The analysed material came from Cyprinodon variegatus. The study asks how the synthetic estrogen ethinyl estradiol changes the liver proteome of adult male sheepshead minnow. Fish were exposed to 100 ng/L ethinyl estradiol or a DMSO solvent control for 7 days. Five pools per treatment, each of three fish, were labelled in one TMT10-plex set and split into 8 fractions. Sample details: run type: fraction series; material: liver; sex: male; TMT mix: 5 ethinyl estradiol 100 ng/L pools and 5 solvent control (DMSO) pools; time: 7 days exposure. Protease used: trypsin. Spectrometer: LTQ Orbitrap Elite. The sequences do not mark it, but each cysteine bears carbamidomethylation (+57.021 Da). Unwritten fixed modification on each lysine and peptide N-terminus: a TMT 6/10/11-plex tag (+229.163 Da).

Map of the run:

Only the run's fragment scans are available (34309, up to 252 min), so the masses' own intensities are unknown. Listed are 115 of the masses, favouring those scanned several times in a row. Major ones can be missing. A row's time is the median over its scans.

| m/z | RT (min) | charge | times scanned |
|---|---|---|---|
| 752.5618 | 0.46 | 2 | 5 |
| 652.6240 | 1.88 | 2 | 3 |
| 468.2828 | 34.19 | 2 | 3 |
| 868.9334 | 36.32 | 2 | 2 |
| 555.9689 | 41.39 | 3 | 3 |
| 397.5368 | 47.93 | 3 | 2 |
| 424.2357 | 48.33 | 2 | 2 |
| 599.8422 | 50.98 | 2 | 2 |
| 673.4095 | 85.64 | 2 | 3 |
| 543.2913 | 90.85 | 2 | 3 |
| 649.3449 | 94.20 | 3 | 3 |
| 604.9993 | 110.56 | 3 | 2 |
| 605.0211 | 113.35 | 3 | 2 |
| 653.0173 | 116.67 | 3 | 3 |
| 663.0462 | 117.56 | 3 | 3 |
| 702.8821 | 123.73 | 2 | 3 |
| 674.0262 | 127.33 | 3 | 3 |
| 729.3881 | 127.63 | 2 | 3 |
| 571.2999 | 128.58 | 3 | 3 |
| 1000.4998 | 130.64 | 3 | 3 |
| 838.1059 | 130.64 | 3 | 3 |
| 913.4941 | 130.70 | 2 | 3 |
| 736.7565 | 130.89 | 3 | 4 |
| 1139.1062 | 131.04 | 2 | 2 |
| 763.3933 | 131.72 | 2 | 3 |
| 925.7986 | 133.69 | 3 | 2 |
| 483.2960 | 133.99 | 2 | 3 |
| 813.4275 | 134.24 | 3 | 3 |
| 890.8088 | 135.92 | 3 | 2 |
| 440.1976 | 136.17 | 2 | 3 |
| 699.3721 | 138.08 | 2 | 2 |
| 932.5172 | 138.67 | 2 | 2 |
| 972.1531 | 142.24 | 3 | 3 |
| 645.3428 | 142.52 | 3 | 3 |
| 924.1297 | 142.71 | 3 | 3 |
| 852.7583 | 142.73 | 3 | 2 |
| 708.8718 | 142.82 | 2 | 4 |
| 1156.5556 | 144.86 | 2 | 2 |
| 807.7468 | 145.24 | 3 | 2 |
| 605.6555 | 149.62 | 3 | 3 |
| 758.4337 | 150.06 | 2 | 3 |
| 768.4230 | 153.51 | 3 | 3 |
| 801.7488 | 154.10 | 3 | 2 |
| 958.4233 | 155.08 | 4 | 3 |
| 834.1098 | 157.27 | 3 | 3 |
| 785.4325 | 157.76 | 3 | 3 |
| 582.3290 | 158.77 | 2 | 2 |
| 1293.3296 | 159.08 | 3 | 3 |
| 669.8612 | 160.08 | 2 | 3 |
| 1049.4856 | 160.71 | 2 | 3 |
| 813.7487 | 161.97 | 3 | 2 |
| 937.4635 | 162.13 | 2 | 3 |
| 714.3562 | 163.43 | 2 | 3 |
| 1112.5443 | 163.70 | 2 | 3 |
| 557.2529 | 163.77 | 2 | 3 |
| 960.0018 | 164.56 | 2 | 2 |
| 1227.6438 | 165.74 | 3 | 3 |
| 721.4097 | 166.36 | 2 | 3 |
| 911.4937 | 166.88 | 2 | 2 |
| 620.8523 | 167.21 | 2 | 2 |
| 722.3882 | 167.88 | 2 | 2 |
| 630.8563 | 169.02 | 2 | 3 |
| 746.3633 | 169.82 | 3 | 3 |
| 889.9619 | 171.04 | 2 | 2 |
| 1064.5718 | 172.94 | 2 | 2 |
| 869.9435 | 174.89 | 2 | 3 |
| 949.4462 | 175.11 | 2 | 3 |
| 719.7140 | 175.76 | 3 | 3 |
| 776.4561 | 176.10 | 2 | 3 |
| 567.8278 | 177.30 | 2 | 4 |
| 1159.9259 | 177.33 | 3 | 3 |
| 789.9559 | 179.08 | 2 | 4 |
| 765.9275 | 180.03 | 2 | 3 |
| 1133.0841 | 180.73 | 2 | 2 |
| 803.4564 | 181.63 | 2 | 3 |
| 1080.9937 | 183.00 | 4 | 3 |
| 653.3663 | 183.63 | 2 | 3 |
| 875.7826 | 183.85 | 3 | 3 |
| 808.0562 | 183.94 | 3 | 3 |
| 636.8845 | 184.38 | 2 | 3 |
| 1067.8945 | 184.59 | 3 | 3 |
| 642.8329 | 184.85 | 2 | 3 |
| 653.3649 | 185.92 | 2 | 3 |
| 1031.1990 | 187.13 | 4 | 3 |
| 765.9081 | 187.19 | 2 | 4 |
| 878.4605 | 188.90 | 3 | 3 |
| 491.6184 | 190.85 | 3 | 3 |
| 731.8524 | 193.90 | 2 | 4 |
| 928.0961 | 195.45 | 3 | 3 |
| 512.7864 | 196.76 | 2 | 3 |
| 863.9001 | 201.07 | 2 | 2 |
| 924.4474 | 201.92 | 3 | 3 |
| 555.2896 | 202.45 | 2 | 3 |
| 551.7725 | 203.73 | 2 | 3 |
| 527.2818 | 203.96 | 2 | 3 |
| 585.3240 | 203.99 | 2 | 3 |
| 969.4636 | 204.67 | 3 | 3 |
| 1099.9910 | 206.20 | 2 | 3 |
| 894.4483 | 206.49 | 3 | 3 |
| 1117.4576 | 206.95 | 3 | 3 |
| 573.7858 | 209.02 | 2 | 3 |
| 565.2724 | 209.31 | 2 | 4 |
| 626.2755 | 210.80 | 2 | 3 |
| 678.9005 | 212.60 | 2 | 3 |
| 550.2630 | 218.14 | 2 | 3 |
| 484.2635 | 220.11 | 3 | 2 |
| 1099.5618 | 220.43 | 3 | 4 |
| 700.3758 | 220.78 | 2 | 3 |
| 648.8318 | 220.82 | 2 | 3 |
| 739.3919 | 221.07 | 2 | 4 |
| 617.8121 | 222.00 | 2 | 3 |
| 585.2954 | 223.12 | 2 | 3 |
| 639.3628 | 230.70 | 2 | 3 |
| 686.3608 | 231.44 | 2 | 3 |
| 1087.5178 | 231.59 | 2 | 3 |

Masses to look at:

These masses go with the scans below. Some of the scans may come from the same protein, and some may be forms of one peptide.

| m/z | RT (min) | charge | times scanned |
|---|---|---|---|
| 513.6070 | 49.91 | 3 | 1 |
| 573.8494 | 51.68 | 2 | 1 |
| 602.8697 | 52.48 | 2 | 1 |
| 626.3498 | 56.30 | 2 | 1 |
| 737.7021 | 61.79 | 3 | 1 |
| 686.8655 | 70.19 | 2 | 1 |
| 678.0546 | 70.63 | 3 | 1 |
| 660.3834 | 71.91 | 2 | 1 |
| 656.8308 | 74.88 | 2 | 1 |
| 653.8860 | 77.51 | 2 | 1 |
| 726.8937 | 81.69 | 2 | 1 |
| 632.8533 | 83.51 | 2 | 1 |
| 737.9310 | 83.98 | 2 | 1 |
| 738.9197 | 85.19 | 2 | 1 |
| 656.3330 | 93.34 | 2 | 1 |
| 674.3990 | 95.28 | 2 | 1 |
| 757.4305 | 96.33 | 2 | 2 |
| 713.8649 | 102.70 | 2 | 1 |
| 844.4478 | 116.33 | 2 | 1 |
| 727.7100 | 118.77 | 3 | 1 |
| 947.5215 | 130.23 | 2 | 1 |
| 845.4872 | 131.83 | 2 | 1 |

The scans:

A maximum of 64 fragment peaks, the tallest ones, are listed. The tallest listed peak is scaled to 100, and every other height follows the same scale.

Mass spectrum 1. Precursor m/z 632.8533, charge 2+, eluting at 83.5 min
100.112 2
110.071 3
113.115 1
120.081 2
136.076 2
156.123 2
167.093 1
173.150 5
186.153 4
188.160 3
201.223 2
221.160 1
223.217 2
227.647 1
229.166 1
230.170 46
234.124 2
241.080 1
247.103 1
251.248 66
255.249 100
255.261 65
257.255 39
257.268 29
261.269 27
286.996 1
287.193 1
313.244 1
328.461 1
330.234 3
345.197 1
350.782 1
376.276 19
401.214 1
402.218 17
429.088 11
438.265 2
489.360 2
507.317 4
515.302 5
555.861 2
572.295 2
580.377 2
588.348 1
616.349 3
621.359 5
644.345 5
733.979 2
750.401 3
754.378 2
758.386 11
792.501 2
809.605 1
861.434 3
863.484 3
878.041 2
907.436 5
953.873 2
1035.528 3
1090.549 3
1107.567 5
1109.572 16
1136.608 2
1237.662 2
Top hit: GDLENMK - very likely, 90%
Protein: PROP1-like PPR domain-containing protein (A0A3Q2E421)
Ions assigned: 230.170 -> tag ion | 287.193 -> b1 | 376.276 -> y1 | 402.218 -> b2 | 507.317 -> y2 | 515.302 -> b3 | 616.349 -> a4 | 621.359 -> y3 | 644.345 -> b4 | 750.401 -> y4 | 758.386 -> b5 | 863.484 -> y5

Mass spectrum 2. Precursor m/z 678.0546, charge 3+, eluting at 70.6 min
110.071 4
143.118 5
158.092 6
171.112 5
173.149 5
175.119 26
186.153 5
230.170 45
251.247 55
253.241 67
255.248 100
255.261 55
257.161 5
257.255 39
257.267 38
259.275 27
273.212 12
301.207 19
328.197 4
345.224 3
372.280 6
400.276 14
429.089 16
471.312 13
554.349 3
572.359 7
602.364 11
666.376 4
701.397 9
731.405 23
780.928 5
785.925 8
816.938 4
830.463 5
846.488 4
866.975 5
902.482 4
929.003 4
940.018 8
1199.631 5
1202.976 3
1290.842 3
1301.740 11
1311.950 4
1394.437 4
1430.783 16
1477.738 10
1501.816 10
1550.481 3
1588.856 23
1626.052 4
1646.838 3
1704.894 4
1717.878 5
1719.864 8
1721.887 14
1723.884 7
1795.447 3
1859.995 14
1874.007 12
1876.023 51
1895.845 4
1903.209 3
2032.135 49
Top hit: AVATEQKDEASVAVR - near certain, 99%
Protein: PROP1-like PPR domain-containing protein (A0A3Q2E421)
Ions assigned: 158.092 -> y1-NH3 | 175.119 -> y1 | 230.170 -> tag ion | 257.161 -> y2-NH3 | 273.212 -> a1 | 301.207 -> b1 | 328.197 -> y3-NH3 | 345.224 -> y3 | 372.280 -> a2 | 400.276 -> b2 | 471.312 -> b3 | 554.349 -> b4-H2O | 572.359 -> b4 | 602.364 -> y6 | 666.376 -> y10++ | 701.397 -> b5 | 731.405 -> y7 | 785.925 -> b11-H2O++ | 816.938 -> y13++ | 1301.740 -> b8 | 1430.783 -> b9 | 1501.816 -> b10 | 1588.856 -> b11 | 2032.135 -> precursor

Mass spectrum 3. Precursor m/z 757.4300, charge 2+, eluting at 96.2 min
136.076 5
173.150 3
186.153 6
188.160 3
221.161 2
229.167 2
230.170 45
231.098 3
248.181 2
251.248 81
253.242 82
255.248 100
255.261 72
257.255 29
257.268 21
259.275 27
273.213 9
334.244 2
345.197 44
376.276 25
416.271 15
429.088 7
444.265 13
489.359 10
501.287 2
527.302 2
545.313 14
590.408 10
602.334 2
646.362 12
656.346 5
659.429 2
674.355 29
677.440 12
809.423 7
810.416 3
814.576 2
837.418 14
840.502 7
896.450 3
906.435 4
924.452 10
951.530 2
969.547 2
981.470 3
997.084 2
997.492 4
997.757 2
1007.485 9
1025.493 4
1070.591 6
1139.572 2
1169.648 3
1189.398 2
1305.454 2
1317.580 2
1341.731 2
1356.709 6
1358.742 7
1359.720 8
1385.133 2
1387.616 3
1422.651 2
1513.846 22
Top hit: DVTEYSTIK - near certain, 99%
Protein: Complement component C9 (A0A3Q2C6D0)
Ions assigned: 136.076 -> Imm-Y | 230.170 -> tag ion | 345.197 -> b1 | 376.276 -> y1 | 416.271 -> a2 | 444.265 -> b2 | 489.359 -> y2 | 527.302 -> b3-H2O | 545.313 -> b3 | 590.408 -> y3 | 646.362 -> a4 | 656.346 -> b4-H2O | 659.429 -> y4-H2O | 674.355 -> b4 | 677.440 -> y4 | 809.423 -> a5 | 837.418 -> b5 | 840.502 -> y5 | 896.450 -> a6 | 906.435 -> b6-H2O | 924.452 -> b6 | 951.530 -> y6-H2O | 969.547 -> y6 | 1007.485 -> b7-H2O | 1025.493 -> b7 | 1070.591 -> y7 | 1513.846 -> precursor

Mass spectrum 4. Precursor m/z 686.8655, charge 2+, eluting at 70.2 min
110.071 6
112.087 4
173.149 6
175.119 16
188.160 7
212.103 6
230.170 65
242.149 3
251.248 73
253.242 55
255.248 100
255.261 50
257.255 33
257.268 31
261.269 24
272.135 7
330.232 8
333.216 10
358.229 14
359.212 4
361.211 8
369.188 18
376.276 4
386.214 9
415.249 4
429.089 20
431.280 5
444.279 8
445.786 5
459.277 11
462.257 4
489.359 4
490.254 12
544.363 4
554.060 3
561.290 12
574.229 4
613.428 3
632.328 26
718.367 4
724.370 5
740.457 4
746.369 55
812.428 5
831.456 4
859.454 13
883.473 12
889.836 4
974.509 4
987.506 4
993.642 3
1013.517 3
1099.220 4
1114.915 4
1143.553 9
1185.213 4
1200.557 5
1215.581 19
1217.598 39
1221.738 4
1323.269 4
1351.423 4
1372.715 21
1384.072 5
Top hit: MEAANIQPNR - near certain, 99%
Protein: PROP1-like PPR domain-containing protein (A0A3Q2E421)
Ions assigned: 112.087 -> Imm-R-NH3 | 175.119 -> y1 | 230.170 -> tag ion | 272.135 -> y2-NH3 | 333.216 -> a1 | 361.211 -> b1 | 369.188 -> y3-NH3 | 386.214 -> y3 | 462.257 -> a2 | 490.254 -> b2 | 561.290 -> b3 | 632.328 -> b4 | 724.370 -> y6-NH3 | 746.369 -> b5 | 831.456 -> a6 | 859.454 -> b6 | 883.473 -> y8 | 987.506 -> b7 | 1372.715 -> precursor

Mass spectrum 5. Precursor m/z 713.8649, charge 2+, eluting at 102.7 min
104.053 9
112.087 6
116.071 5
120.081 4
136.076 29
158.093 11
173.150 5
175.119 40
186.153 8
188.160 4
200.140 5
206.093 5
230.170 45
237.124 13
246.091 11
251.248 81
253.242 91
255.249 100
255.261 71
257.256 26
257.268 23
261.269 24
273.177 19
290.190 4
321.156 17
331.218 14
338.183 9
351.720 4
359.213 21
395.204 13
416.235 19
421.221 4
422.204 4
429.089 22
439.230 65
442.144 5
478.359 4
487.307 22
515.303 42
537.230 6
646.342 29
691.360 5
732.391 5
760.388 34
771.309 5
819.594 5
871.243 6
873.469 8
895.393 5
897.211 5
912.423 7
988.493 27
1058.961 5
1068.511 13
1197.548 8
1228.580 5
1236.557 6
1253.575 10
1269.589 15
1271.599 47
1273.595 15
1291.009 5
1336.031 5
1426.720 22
Top hit: EGVMNLDTYR - near certain, 99%
Protein: Complement component C9 (A0A3Q2C6D0)
Ions assigned: 104.053 -> Imm-M | 112.087 -> Imm-R-NH3 | 136.076 -> Imm-Y | 158.093 -> y1-NH3 | 175.119 -> y1 | 230.170 -> tag ion | 321.156 -> y2-NH3 | 331.218 -> a1 | 338.183 -> y2 | 359.213 -> b1 | 416.235 -> b2 | 421.221 -> y3-H2O | 422.204 -> y3-NH3 | 439.230 -> y3 | 487.307 -> a3 | 515.303 -> b3 | 537.230 -> y4-NH3 | 646.342 -> b4 | 732.391 -> a5 | 760.388 -> b5 | 873.469 -> b6 | 895.393 -> y7-NH3 | 912.423 -> y7 | 988.493 -> b7 | 1068.511 -> y9 | 1426.720 -> precursor

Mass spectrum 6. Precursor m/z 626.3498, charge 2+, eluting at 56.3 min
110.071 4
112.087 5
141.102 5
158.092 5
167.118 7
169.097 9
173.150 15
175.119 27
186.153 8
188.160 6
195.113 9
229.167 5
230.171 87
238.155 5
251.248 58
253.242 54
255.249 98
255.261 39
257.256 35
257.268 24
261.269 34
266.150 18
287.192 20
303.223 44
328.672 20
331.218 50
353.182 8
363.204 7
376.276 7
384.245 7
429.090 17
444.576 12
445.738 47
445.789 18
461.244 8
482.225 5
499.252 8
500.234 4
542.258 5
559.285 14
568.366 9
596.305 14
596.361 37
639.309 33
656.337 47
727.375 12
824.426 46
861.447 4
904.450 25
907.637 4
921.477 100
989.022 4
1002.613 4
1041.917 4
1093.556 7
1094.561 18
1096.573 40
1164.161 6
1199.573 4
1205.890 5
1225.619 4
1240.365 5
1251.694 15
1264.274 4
Top hit: TPPAPPSAER - near certain, 99%
Protein: PROP1-like PPR domain-containing protein (A0A3Q2E421)
Ions assigned: 112.087 -> Imm-R-NH3 | 158.092 -> y1-NH3 | 175.119 -> y1 | 230.171 -> tag ion | 266.150 -> int(PPA) | 303.223 -> a1 | 328.672 -> y6++ | 331.218 -> b1 | 353.182 -> int(APPS) | 363.204 -> int(PPAP) | 461.244 -> y9++ | 482.225 -> int(PPSAE) | 542.258 -> y5-NH3 | 559.285 -> y5 | 568.366 -> a4 | 596.361 -> b4 | 639.309 -> y6-NH3 | 656.337 -> y6 | 727.375 -> y7 | 824.426 -> y8 | 904.450 -> y9-NH3 | 921.477 -> y9 | 1251.694 -> precursor

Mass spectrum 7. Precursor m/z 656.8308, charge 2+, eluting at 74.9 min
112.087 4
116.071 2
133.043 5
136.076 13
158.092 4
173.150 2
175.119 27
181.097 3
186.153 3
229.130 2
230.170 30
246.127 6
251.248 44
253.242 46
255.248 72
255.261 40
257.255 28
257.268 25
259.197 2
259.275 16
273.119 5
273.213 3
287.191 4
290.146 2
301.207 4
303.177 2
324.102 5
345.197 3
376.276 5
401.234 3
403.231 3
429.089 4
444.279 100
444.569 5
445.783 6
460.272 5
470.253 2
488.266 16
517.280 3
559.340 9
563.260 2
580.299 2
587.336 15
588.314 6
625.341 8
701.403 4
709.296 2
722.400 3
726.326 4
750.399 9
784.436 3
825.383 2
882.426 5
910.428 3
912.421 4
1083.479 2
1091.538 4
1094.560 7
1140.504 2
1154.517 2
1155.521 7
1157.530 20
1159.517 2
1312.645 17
Top hit: GNSVYCLDR - near certain, 99%
Protein: Coatomer subunit alpha (A0A3Q2DRP1)
Ions assigned: 112.087 -> Imm-R-NH3 | 133.043 -> Imm-C(cam) | 136.076 -> Imm-Y | 158.092 -> y1-NH3 | 175.119 -> y1 | 230.170 -> tag ion | 259.197 -> a1 | 273.119 -> y2-NH3 | 287.191 -> b1 | 290.146 -> y2 | 401.234 -> b2 | 403.231 -> y3 | 460.272 -> a3 | 470.253 -> b3-H2O | 488.266 -> b3 | 559.340 -> a4 | 563.260 -> y4 | 587.336 -> b4 | 709.296 -> y5-NH3 | 722.400 -> a5 | 726.326 -> y5 | 750.399 -> b5 | 910.428 -> b6 | 912.421 -> y7 | 1312.645 -> precursor

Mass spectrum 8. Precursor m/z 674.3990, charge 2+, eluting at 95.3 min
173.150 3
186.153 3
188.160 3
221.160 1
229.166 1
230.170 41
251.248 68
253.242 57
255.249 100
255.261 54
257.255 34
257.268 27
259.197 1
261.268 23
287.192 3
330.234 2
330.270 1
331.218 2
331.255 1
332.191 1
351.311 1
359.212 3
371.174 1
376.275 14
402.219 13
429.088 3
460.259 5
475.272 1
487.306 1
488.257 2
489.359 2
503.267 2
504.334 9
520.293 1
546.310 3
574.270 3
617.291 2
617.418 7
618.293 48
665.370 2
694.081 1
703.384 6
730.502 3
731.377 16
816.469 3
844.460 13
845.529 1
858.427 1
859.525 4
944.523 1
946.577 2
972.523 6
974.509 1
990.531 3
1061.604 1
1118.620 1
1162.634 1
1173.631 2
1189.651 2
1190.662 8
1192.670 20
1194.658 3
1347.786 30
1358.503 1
Top hit: GDTDLLQK - near certain, 99%
Protein: PROP1-like PPR domain-containing protein (A0A3Q2E421)
Ions assigned: 230.170 -> tag ion | 259.197 -> a1 | 287.192 -> b1 | 376.275 -> y1 | 402.219 -> b2 | 475.272 -> a3 | 487.306 -> y2-NH3 | 503.267 -> b3 | 504.334 -> y2 | 617.418 -> y3 | 618.293 -> b4 | 703.384 -> a5 | 730.502 -> y4 | 731.377 -> b5 | 816.469 -> a6 | 844.460 -> b6 | 845.529 -> y5 | 944.523 -> a7 | 946.577 -> y6 | 972.523 -> b7 | 1061.604 -> y7 | 1347.786 -> precursor

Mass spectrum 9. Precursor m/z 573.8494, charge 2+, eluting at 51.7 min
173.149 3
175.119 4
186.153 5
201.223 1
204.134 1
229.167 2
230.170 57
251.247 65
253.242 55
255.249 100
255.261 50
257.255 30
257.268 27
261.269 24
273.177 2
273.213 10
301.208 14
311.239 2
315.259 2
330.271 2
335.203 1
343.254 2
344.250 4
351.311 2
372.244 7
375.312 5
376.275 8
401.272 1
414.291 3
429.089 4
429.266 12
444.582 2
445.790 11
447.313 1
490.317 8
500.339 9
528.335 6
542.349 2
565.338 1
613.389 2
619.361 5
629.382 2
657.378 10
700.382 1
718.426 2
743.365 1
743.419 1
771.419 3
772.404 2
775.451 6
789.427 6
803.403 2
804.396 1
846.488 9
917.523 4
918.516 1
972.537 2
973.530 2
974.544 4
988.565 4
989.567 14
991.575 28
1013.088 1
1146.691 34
Top hit: AAGVENK - near certain, 99%
Protein: PROP1-like PPR domain-containing protein (A0A3Q2E421)
Ions assigned: 230.170 -> tag ion | 273.213 -> a1 | 301.208 -> b1 | 344.250 -> a2 | 372.244 -> b2 | 376.275 -> y1 | 401.272 -> a3 | 429.266 -> b3 | 490.317 -> y2 | 500.339 -> a4 | 528.335 -> b4 | 565.338 -> precursor-NH3++ | 619.361 -> y3 | 629.382 -> a5 | 657.378 -> b5 | 718.426 -> y4 | 743.419 -> a6 | 771.419 -> b6 | 775.451 -> y5 | 846.488 -> y6 | 1146.691 -> precursor

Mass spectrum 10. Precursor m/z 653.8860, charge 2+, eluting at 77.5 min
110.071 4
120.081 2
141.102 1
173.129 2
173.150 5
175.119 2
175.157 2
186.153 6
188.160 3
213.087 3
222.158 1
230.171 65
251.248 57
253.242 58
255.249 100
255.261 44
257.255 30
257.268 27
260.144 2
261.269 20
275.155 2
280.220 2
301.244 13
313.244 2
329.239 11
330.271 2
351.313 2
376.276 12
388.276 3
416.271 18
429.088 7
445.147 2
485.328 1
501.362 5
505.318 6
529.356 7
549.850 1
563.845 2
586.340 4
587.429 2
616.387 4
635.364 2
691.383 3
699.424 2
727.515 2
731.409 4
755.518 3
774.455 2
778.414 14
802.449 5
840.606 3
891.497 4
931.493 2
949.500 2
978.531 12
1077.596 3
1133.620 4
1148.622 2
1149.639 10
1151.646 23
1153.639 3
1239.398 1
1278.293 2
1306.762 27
Top hit: VSISGEEK - near certain, 99%
Protein: AMP deaminase (A0A3Q2DQ73)
Ions assigned: 230.171 -> tag ion | 301.244 -> a1 | 329.239 -> b1 | 376.276 -> y1 | 388.276 -> a2 | 416.271 -> b2 | 501.362 -> a3 | 505.318 -> y2 | 529.356 -> b3 | 616.387 -> b4 | 691.383 -> y4 | 774.455 -> a6 | 778.414 -> y5 | 802.449 -> b6 | 891.497 -> y6 | 931.493 -> b7 | 978.531 -> y7 | 1306.762 -> precursor

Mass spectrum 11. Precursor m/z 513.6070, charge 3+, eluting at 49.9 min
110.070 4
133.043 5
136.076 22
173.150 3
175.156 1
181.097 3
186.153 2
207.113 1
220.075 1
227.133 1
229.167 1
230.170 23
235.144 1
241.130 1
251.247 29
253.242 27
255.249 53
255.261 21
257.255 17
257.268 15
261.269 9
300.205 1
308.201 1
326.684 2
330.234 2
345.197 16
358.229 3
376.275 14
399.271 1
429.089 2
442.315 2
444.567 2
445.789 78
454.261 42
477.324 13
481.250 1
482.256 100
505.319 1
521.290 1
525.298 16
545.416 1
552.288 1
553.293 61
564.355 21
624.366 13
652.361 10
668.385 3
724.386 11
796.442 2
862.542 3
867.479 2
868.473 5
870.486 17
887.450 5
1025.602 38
Top hit: DHAVYCSTK - near certain, 99%
Protein: Dicarbonyl/L-xylulose reductase (A0A3Q2CP59)
Ions assigned: 110.070 -> Imm-H | 133.043 -> Imm-C(cam) | 136.076 -> Imm-Y | 230.170 -> tag ion | 326.684 -> b4++ | 345.197 -> b1 | 376.275 -> y1 | 454.261 -> a2 | 477.324 -> y2 | 482.256 -> b2 | 525.298 -> a3 | 553.293 -> b3 | 564.355 -> y3 | 624.366 -> a4 | 652.361 -> b4 | 724.386 -> y4 | 887.450 -> y5

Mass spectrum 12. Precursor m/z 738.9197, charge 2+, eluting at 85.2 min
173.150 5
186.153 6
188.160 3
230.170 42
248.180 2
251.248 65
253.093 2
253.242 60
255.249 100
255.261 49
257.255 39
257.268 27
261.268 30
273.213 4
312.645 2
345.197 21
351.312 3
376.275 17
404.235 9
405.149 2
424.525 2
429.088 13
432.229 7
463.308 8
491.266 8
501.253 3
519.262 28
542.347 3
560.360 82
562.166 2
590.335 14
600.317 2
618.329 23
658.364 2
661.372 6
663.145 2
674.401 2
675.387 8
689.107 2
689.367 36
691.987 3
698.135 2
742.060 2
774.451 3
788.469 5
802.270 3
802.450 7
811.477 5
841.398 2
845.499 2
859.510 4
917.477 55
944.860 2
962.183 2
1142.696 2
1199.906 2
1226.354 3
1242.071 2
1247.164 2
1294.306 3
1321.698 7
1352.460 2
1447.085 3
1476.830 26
Top hit: DSSVALDPSK - near certain, 99%
Protein: PROP1-like PPR domain-containing protein (A0A3Q2E421)
Ions assigned: 230.170 -> tag ion | 345.197 -> b1 | 376.275 -> y1 | 404.235 -> a2 | 432.229 -> b2 | 463.308 -> y2 | 491.266 -> a3 | 501.253 -> b3-H2O | 519.262 -> b3 | 542.347 -> y3-H2O | 560.360 -> y3 | 590.335 -> a4 | 600.317 -> b4-H2O | 618.329 -> b4 | 658.364 -> y4-NH3 | 661.372 -> a5 | 675.387 -> y4 | 689.367 -> b5 | 774.451 -> a6 | 788.469 -> y5 | 802.450 -> b6 | 859.510 -> y6 | 917.477 -> b7 | 1476.830 -> precursor

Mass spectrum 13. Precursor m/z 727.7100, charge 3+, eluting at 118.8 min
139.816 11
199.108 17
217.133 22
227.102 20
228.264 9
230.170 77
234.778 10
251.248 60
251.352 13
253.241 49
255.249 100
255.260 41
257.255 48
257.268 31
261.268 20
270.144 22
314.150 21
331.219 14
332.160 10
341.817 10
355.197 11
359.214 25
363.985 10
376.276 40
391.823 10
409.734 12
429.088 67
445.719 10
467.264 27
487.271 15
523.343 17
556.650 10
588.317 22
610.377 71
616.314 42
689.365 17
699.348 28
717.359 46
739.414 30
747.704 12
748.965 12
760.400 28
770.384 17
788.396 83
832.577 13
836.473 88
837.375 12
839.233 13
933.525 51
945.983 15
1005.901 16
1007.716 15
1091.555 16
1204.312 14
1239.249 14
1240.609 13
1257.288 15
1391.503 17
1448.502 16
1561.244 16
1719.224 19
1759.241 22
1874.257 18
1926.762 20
Top hit: EAGETAPFSEPPESFK - near certain, 99%
Protein: PROP1-like PPR domain-containing protein (A0A3Q2E421)
Ions assigned: 230.170 -> tag ion | 270.144 -> int(TAP) | 314.150 -> int(PFS-H2O) | 331.219 -> a1 | 332.160 -> int(PFS) | 359.214 -> b1 | 376.276 -> y1 | 409.734 -> y5-H2O++ | 467.264 -> y6++ | 487.271 -> b3 | 523.343 -> y2 | 588.317 -> a4 | 610.377 -> y3 | 616.314 -> b4 | 689.365 -> a5 | 699.348 -> b5-H2O | 717.359 -> b5 | 739.414 -> y4 | 760.400 -> a6 | 770.384 -> b6-H2O | 788.396 -> b6 | 836.473 -> y5 | 933.525 -> y6

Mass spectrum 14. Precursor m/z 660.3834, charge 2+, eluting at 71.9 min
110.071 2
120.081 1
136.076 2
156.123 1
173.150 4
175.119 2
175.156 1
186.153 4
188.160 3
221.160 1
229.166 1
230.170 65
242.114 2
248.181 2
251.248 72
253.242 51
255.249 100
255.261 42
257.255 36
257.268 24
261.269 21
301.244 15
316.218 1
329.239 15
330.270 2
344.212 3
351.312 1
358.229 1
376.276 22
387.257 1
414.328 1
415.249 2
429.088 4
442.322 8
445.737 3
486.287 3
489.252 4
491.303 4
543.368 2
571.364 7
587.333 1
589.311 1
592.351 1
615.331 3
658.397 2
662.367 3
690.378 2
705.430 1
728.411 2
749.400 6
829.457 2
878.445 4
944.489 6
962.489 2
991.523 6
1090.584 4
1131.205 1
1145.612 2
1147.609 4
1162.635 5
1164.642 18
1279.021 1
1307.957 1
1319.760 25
Top hit: VLESGNDK - near certain, 99%
Protein: PROP1-like PPR domain-containing protein (A0A3Q2E421)
Ions assigned: 230.170 -> tag ion | 301.244 -> a1 | 329.239 -> b1 | 376.276 -> y1 | 414.328 -> a2 | 442.322 -> b2 | 491.303 -> y2 | 543.368 -> a3 | 571.364 -> b3 | 587.333 -> y3-H2O | 658.397 -> b4 | 662.367 -> y4 | 749.400 -> y5 | 829.457 -> b6 | 878.445 -> y6 | 944.489 -> b7 | 991.523 -> y7 | 1319.760 -> precursor

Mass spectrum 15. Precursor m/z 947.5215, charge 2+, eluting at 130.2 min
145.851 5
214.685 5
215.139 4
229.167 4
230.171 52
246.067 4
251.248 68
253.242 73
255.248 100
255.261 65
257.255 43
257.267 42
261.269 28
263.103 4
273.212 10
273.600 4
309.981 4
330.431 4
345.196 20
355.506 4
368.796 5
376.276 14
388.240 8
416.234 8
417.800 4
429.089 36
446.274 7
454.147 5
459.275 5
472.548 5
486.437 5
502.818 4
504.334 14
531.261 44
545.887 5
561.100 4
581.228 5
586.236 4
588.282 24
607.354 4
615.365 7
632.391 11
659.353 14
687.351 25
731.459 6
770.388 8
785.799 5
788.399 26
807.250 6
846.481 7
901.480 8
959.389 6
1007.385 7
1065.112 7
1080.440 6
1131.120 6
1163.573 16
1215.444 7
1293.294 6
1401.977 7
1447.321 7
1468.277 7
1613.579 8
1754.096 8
Top hit: DADGVTLFDVQQK - near certain, 99%
Protein: Coatomer subunit alpha (A0A3Q2DRP1)
Ions assigned: 230.171 -> tag ion | 345.196 -> b1 | 376.276 -> y1 | 388.240 -> a2 | 416.234 -> b2 | 504.334 -> y2 | 531.261 -> b3 | 588.282 -> b4 | 615.365 -> y3-NH3 | 632.391 -> y3 | 659.353 -> a5 | 687.351 -> b5 | 731.459 -> y4 | 770.388 -> b6-H2O | 788.399 -> b6 | 846.481 -> y5 | 901.480 -> b7 | 1163.573 -> b9

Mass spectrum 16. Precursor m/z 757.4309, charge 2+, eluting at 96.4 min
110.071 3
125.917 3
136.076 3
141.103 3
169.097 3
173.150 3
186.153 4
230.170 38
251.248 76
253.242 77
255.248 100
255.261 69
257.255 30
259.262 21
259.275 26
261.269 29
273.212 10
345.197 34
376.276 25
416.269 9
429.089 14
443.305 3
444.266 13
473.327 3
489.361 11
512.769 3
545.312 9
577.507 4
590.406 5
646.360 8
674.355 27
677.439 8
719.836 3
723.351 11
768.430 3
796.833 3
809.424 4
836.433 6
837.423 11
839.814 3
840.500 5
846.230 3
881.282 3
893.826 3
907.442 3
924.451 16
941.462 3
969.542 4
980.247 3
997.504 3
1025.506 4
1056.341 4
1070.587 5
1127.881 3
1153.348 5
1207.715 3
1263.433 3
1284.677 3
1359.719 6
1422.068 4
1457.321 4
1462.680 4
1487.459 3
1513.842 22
Same precursor as scan 3 and at about the same time. Recurring here: that scan's b7, y1, y2, y3, y4, y5, y6 and y7.
Top hit: DVTEYSTIK - near certain, 99%
Protein: Complement component C9 (A0A3Q2C6D0)
Ions assigned: 136.076 -> Imm-Y | 230.170 -> tag ion | 345.197 -> b1 | 376.276 -> y1 | 416.269 -> a2 | 444.266 -> b2 | 489.361 -> y2 | 545.312 -> b3 | 590.406 -> y3 | 646.360 -> a4 | 674.355 -> b4 | 677.439 -> y4 | 809.424 -> a5 | 837.423 -> b5 | 840.500 -> y5 | 924.451 -> b6 | 969.542 -> y6 | 997.504 -> a7 | 1025.506 -> b7 | 1070.587 -> y7 | 1513.842 -> precursor

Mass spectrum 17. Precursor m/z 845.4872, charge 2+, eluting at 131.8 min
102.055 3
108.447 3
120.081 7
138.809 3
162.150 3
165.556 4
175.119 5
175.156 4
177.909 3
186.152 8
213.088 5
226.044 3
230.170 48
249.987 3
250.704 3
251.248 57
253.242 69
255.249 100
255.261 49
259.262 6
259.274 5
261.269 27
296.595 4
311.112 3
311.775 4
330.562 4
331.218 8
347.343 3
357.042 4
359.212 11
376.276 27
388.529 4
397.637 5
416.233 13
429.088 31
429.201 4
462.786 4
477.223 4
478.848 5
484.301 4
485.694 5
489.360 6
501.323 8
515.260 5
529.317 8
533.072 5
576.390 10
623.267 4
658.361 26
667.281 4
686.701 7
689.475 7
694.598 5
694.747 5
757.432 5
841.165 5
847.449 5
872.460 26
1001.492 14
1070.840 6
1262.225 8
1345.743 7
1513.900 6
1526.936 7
Top hit: EGLEVDELSLK - near certain, 99%
Protein: PROP1-like PPR domain-containing protein (A0A3Q2E421)
Ions assigned: 102.055 -> Imm-E | 230.170 -> tag ion | 331.218 -> a1 | 359.212 -> b1 | 376.276 -> y1 | 416.233 -> b2 | 489.360 -> y2 | 501.323 -> a3 | 529.317 -> b3 | 576.390 -> y3 | 658.361 -> b4 | 689.475 -> y4 | 757.432 -> b5 | 872.460 -> b6 | 1001.492 -> b7

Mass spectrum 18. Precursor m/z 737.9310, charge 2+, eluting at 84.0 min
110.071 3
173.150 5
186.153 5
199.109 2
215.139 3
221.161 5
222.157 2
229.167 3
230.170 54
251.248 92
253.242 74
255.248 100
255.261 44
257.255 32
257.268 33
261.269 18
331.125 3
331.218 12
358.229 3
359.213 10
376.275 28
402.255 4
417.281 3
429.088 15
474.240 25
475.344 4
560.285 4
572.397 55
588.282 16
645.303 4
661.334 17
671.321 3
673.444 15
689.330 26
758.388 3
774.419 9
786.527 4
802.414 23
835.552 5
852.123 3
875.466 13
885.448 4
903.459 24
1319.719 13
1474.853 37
Top hit: EDNTLTPVK - near certain, 99%
Protein: Paraoxonase (A0A3Q2CMZ6)
Ions assigned: 230.170 -> tag ion | 331.125 -> int(DNT) | 331.218 -> a1 | 359.213 -> b1 | 376.275 -> y1 | 474.240 -> b2 | 475.344 -> y2 | 560.285 -> a3 | 572.397 -> y3 | 588.282 -> b3 | 661.334 -> a4 | 671.321 -> b4-H2O | 673.444 -> y4 | 689.330 -> b4 | 774.419 -> a5 | 786.527 -> y5 | 802.414 -> b5 | 875.466 -> a6 | 885.448 -> b6-H2O | 903.459 -> b6 | 1474.853 -> precursor

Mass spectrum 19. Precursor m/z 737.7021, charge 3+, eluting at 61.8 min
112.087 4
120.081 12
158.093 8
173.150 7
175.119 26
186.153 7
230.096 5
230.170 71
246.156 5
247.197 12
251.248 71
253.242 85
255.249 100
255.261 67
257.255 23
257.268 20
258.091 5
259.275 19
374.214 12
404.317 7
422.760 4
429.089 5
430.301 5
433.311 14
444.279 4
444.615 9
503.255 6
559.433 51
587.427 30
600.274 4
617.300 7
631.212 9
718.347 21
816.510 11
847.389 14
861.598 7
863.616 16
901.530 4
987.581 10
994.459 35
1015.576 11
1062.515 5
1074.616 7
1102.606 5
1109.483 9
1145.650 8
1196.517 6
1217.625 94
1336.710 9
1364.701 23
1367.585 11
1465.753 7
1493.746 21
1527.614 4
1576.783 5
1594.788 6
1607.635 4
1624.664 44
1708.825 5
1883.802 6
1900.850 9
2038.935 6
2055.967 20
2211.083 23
Top hit: KPCGNSDFETNEQAR - near certain, 99%
Protein: Complement component C9 (A0A3Q2C6D0)
Ions assigned: 112.087 -> Imm-R-NH3 | 120.081 -> Imm-F | 158.093 -> y1-NH3 | 175.119 -> y1 | 230.096 -> int(PC-CO) | 230.170 -> tag ion | 246.156 -> y2 | 258.091 -> int(PC) | 374.214 -> y3 | 422.760 -> b3++ | 503.255 -> y4 | 559.433 -> a1 | 587.427 -> b1 | 600.274 -> y5-NH3 | 617.300 -> y5 | 631.212 -> int(PCGNSD) | 718.347 -> y6 | 816.510 -> a3 | 847.389 -> y7 | 901.530 -> b4 | 987.581 -> a5 | 994.459 -> y8 | 1015.576 -> b5 | 1074.616 -> a6 | 1102.606 -> b6 | 1109.483 -> y9 | 1196.517 -> y10 | 1217.625 -> b7 | 1336.710 -> a8 | 1364.701 -> b8 | 1367.585 -> y12 | 1465.753 -> a9 | 1493.746 -> b9 | 1527.614 -> y13 | 1576.783 -> b10-H2O | 1594.788 -> b10 | 1607.635 -> y14-NH3 | 1624.664 -> y14 | 1708.825 -> b11 | 2211.083 -> precursor

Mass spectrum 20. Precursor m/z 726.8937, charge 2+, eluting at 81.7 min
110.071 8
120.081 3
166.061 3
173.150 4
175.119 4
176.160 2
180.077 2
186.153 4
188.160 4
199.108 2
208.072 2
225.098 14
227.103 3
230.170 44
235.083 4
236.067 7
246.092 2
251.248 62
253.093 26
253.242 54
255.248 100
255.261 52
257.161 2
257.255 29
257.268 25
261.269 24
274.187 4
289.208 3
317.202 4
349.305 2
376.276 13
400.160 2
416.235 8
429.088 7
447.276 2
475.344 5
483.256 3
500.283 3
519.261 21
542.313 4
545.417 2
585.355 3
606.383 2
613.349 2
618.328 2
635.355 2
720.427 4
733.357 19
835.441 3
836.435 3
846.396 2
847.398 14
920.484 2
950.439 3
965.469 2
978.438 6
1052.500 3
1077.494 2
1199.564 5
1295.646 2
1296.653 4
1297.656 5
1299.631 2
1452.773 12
Top hit: SSDVDNMVK - very likely, 90%
Protein: PROP1-like PPR domain-containing protein (A0A3Q2E421)
Ions assigned: 230.170 -> tag ion | 289.208 -> a1 | 317.202 -> b1 | 376.276 -> y1 | 475.344 -> y2 | 519.261 -> b3 | 606.383 -> y3 | 618.328 -> b4 | 720.427 -> y4 | 733.357 -> b5 | 847.398 -> b6 | 950.439 -> a7 | 978.438 -> b7 | 1452.773 -> precursor

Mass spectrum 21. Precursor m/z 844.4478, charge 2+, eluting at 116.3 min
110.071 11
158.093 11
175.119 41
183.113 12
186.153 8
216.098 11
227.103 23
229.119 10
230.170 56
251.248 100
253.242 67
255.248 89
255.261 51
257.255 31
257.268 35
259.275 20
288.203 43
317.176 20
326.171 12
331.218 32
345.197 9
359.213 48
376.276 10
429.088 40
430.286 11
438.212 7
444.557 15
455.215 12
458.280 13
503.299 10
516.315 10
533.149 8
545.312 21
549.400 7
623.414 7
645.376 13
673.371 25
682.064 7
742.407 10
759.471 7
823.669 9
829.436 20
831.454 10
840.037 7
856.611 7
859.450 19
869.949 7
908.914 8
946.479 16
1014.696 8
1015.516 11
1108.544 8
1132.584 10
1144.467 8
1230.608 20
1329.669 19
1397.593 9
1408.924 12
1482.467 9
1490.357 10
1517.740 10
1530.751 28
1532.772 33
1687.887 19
Top hit: EVSQWSPEVEIR - near certain, 99%
Protein: Xylulose kinase (A0A3Q2EFJ7)
Ions assigned: 158.093 -> y1-NH3 | 175.119 -> y1 | 230.170 -> tag ion | 288.203 -> y2 | 326.171 -> int(PEV) | 331.218 -> a1 | 359.213 -> b1 | 430.286 -> a2 | 455.215 -> int(PEVE) | 458.280 -> b2 | 516.315 -> y4 | 545.312 -> b3 | 645.376 -> a4 | 673.371 -> b4 | 742.407 -> y6 | 829.436 -> y7 | 831.454 -> a5 | 859.450 -> b5 | 946.479 -> b6 | 1015.516 -> y8 | 1230.608 -> y10 | 1329.669 -> y11 | 1687.887 -> precursor

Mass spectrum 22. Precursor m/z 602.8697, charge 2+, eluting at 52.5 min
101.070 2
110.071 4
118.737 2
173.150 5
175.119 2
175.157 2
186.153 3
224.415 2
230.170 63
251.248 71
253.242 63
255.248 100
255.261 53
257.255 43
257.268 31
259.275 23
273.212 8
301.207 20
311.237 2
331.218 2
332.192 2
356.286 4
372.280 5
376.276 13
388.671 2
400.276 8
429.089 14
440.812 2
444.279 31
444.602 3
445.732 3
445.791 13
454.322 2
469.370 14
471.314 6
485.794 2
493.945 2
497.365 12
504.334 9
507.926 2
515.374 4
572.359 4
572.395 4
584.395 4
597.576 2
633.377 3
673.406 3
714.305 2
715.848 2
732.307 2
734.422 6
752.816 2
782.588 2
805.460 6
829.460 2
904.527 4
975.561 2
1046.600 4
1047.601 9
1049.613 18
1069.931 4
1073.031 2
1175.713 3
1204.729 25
Against scan 2, the neutral mass is about 827.42 Da lighter. The peaks in common include that scan's b1, b2, b3 and b4.
Top hit: AVATEQK - likely, 80%; alternatively anything else - long shot, 20%
Protein: PROP1-like PPR domain-containing protein (A0A3Q2E421), if the peptide is right
Ions assigned: 101.070 -> Imm-Q | 230.170 -> tag ion | 273.212 -> a1 | 301.207 -> b1 | 372.280 -> a2 | 376.276 -> y1 | 400.276 -> b2 | 471.314 -> b3 | 504.334 -> y2 | 572.359 -> b4 | 633.377 -> y3 | 734.422 -> y4 | 805.460 -> y5 | 829.460 -> b6 | 904.527 -> y6 | 1204.729 -> precursor

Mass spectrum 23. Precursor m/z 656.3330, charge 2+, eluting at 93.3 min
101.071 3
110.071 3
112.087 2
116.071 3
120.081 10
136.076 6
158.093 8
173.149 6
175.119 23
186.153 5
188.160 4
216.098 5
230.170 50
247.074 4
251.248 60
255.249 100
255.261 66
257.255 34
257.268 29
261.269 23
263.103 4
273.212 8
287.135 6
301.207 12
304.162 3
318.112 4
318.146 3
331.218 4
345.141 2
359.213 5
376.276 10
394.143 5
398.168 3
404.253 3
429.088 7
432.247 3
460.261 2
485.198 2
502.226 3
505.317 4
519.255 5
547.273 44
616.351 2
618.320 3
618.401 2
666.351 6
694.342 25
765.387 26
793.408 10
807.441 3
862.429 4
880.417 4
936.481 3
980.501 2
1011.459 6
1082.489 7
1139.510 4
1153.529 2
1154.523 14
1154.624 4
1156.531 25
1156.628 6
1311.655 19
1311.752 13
Top hit: AMDFVSQER - near certain, 99%
Protein: PROP1-like PPR domain-containing protein (A0A3Q2E421)
Ions assigned: 101.071 -> Imm-Q | 112.087 -> Imm-R-NH3 | 120.081 -> Imm-F | 158.093 -> y1-NH3 | 175.119 -> y1 | 230.170 -> tag ion | 273.212 -> a1 | 287.135 -> y2-NH3 | 301.207 -> b1 | 304.162 -> y2 | 345.141 -> int(SQE) | 394.143 -> int(MDF) | 404.253 -> a2 | 432.247 -> b2 | 502.226 -> y4-NH3 | 519.255 -> y4 | 547.273 -> b3 | 618.320 -> y5 | 666.351 -> a4 | 694.342 -> b4 | 765.387 -> y6 | 793.408 -> b5 | 862.429 -> b6-H2O | 880.417 -> y7 | 1011.459 -> y8 | 1311.655 -> precursor

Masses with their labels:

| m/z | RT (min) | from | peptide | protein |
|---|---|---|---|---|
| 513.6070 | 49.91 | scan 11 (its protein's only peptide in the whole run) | DHAVYCSTK | Dicarbonyl/L-xylulose reductase (A0A3Q2CP59) (rests on one peptide) |
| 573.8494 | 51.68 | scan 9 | AAGVENK | PROP1-like PPR domain-containing protein (A0A3Q2E421) |
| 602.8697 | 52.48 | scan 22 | AVATEQK (uncertain) | PROP1-like PPR domain-containing protein (A0A3Q2E421), if the peptide is right |
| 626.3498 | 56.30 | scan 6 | TPPAPPSAER | PROP1-like PPR domain-containing protein (A0A3Q2E421) |
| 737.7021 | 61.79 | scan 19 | KPCGNSDFETNEQAR | Complement component C9 (A0A3Q2C6D0) |
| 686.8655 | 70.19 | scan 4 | MEAANIQPNR | PROP1-like PPR domain-containing protein (A0A3Q2E421) |
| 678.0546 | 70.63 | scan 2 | AVATEQKDEASVAVR | PROP1-like PPR domain-containing protein (A0A3Q2E421) |
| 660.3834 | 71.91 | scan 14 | VLESGNDK | PROP1-like PPR domain-containing protein (A0A3Q2E421) |
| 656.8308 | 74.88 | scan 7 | GNSVYCLDR | Coatomer subunit alpha (A0A3Q2DRP1) |
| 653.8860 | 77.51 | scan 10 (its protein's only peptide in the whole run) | VSISGEEK | AMP deaminase (A0A3Q2DQ73) (rests on one peptide) |
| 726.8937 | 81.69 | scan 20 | SSDVDNMVK | PROP1-like PPR domain-containing protein (A0A3Q2E421) |
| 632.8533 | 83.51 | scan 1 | GDLENMK | PROP1-like PPR domain-containing protein (A0A3Q2E421) |
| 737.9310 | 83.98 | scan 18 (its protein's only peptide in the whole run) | EDNTLTPVK | Paraoxonase (A0A3Q2CMZ6) (rests on one peptide) |
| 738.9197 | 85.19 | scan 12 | DSSVALDPSK | PROP1-like PPR domain-containing protein (A0A3Q2E421) |
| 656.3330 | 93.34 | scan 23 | AMDFVSQER | PROP1-like PPR domain-containing protein (A0A3Q2E421) |
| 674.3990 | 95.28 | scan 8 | GDTDLLQK | PROP1-like PPR domain-containing protein (A0A3Q2E421) |
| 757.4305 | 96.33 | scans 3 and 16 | DVTEYSTIK | Complement component C9 (A0A3Q2C6D0) |
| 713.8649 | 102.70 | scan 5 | EGVMNLDTYR | Complement component C9 (A0A3Q2C6D0) |
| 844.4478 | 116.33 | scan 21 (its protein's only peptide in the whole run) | EVSQWSPEVEIR | Xylulose kinase (A0A3Q2EFJ7) (rests on one peptide) |
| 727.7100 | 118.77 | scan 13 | EAGETAPFSEPPESFK | PROP1-like PPR domain-containing protein (A0A3Q2E421) |
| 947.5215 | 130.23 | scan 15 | DADGVTLFDVQQK | Coatomer subunit alpha (A0A3Q2DRP1) |
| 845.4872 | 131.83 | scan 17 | EGLEVDELSLK | PROP1-like PPR domain-containing protein (A0A3Q2E421) |

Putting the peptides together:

- Scans 1, 2, 4, 6, 8, 9, 12, 13, 14, 17, 20 and 23: 12 peptides of PROP1-like PPR domain-containing protein (A0A3Q2E421). These scans cover residues 74-88, 200-209, 293-299, 565-573, 674-680, 761-770, 889-905, 1048-1057, 1247-1254, 1369-1379 and 1387-1402 of its 1421 residues. Scan 22 may belong here too.
- Scans 3, 5, 16 and 19: 3 peptides of Complement component C9 (A0A3Q2C6D0). These scans cover residues 137-151, 268-276 and 434-443 of its 590 residues.
- Scans 7 and 15: 2 peptides of Coatomer subunit alpha (A0A3Q2DRP1). These scans cover residues 468-480 and 575-583 of its 1222 residues.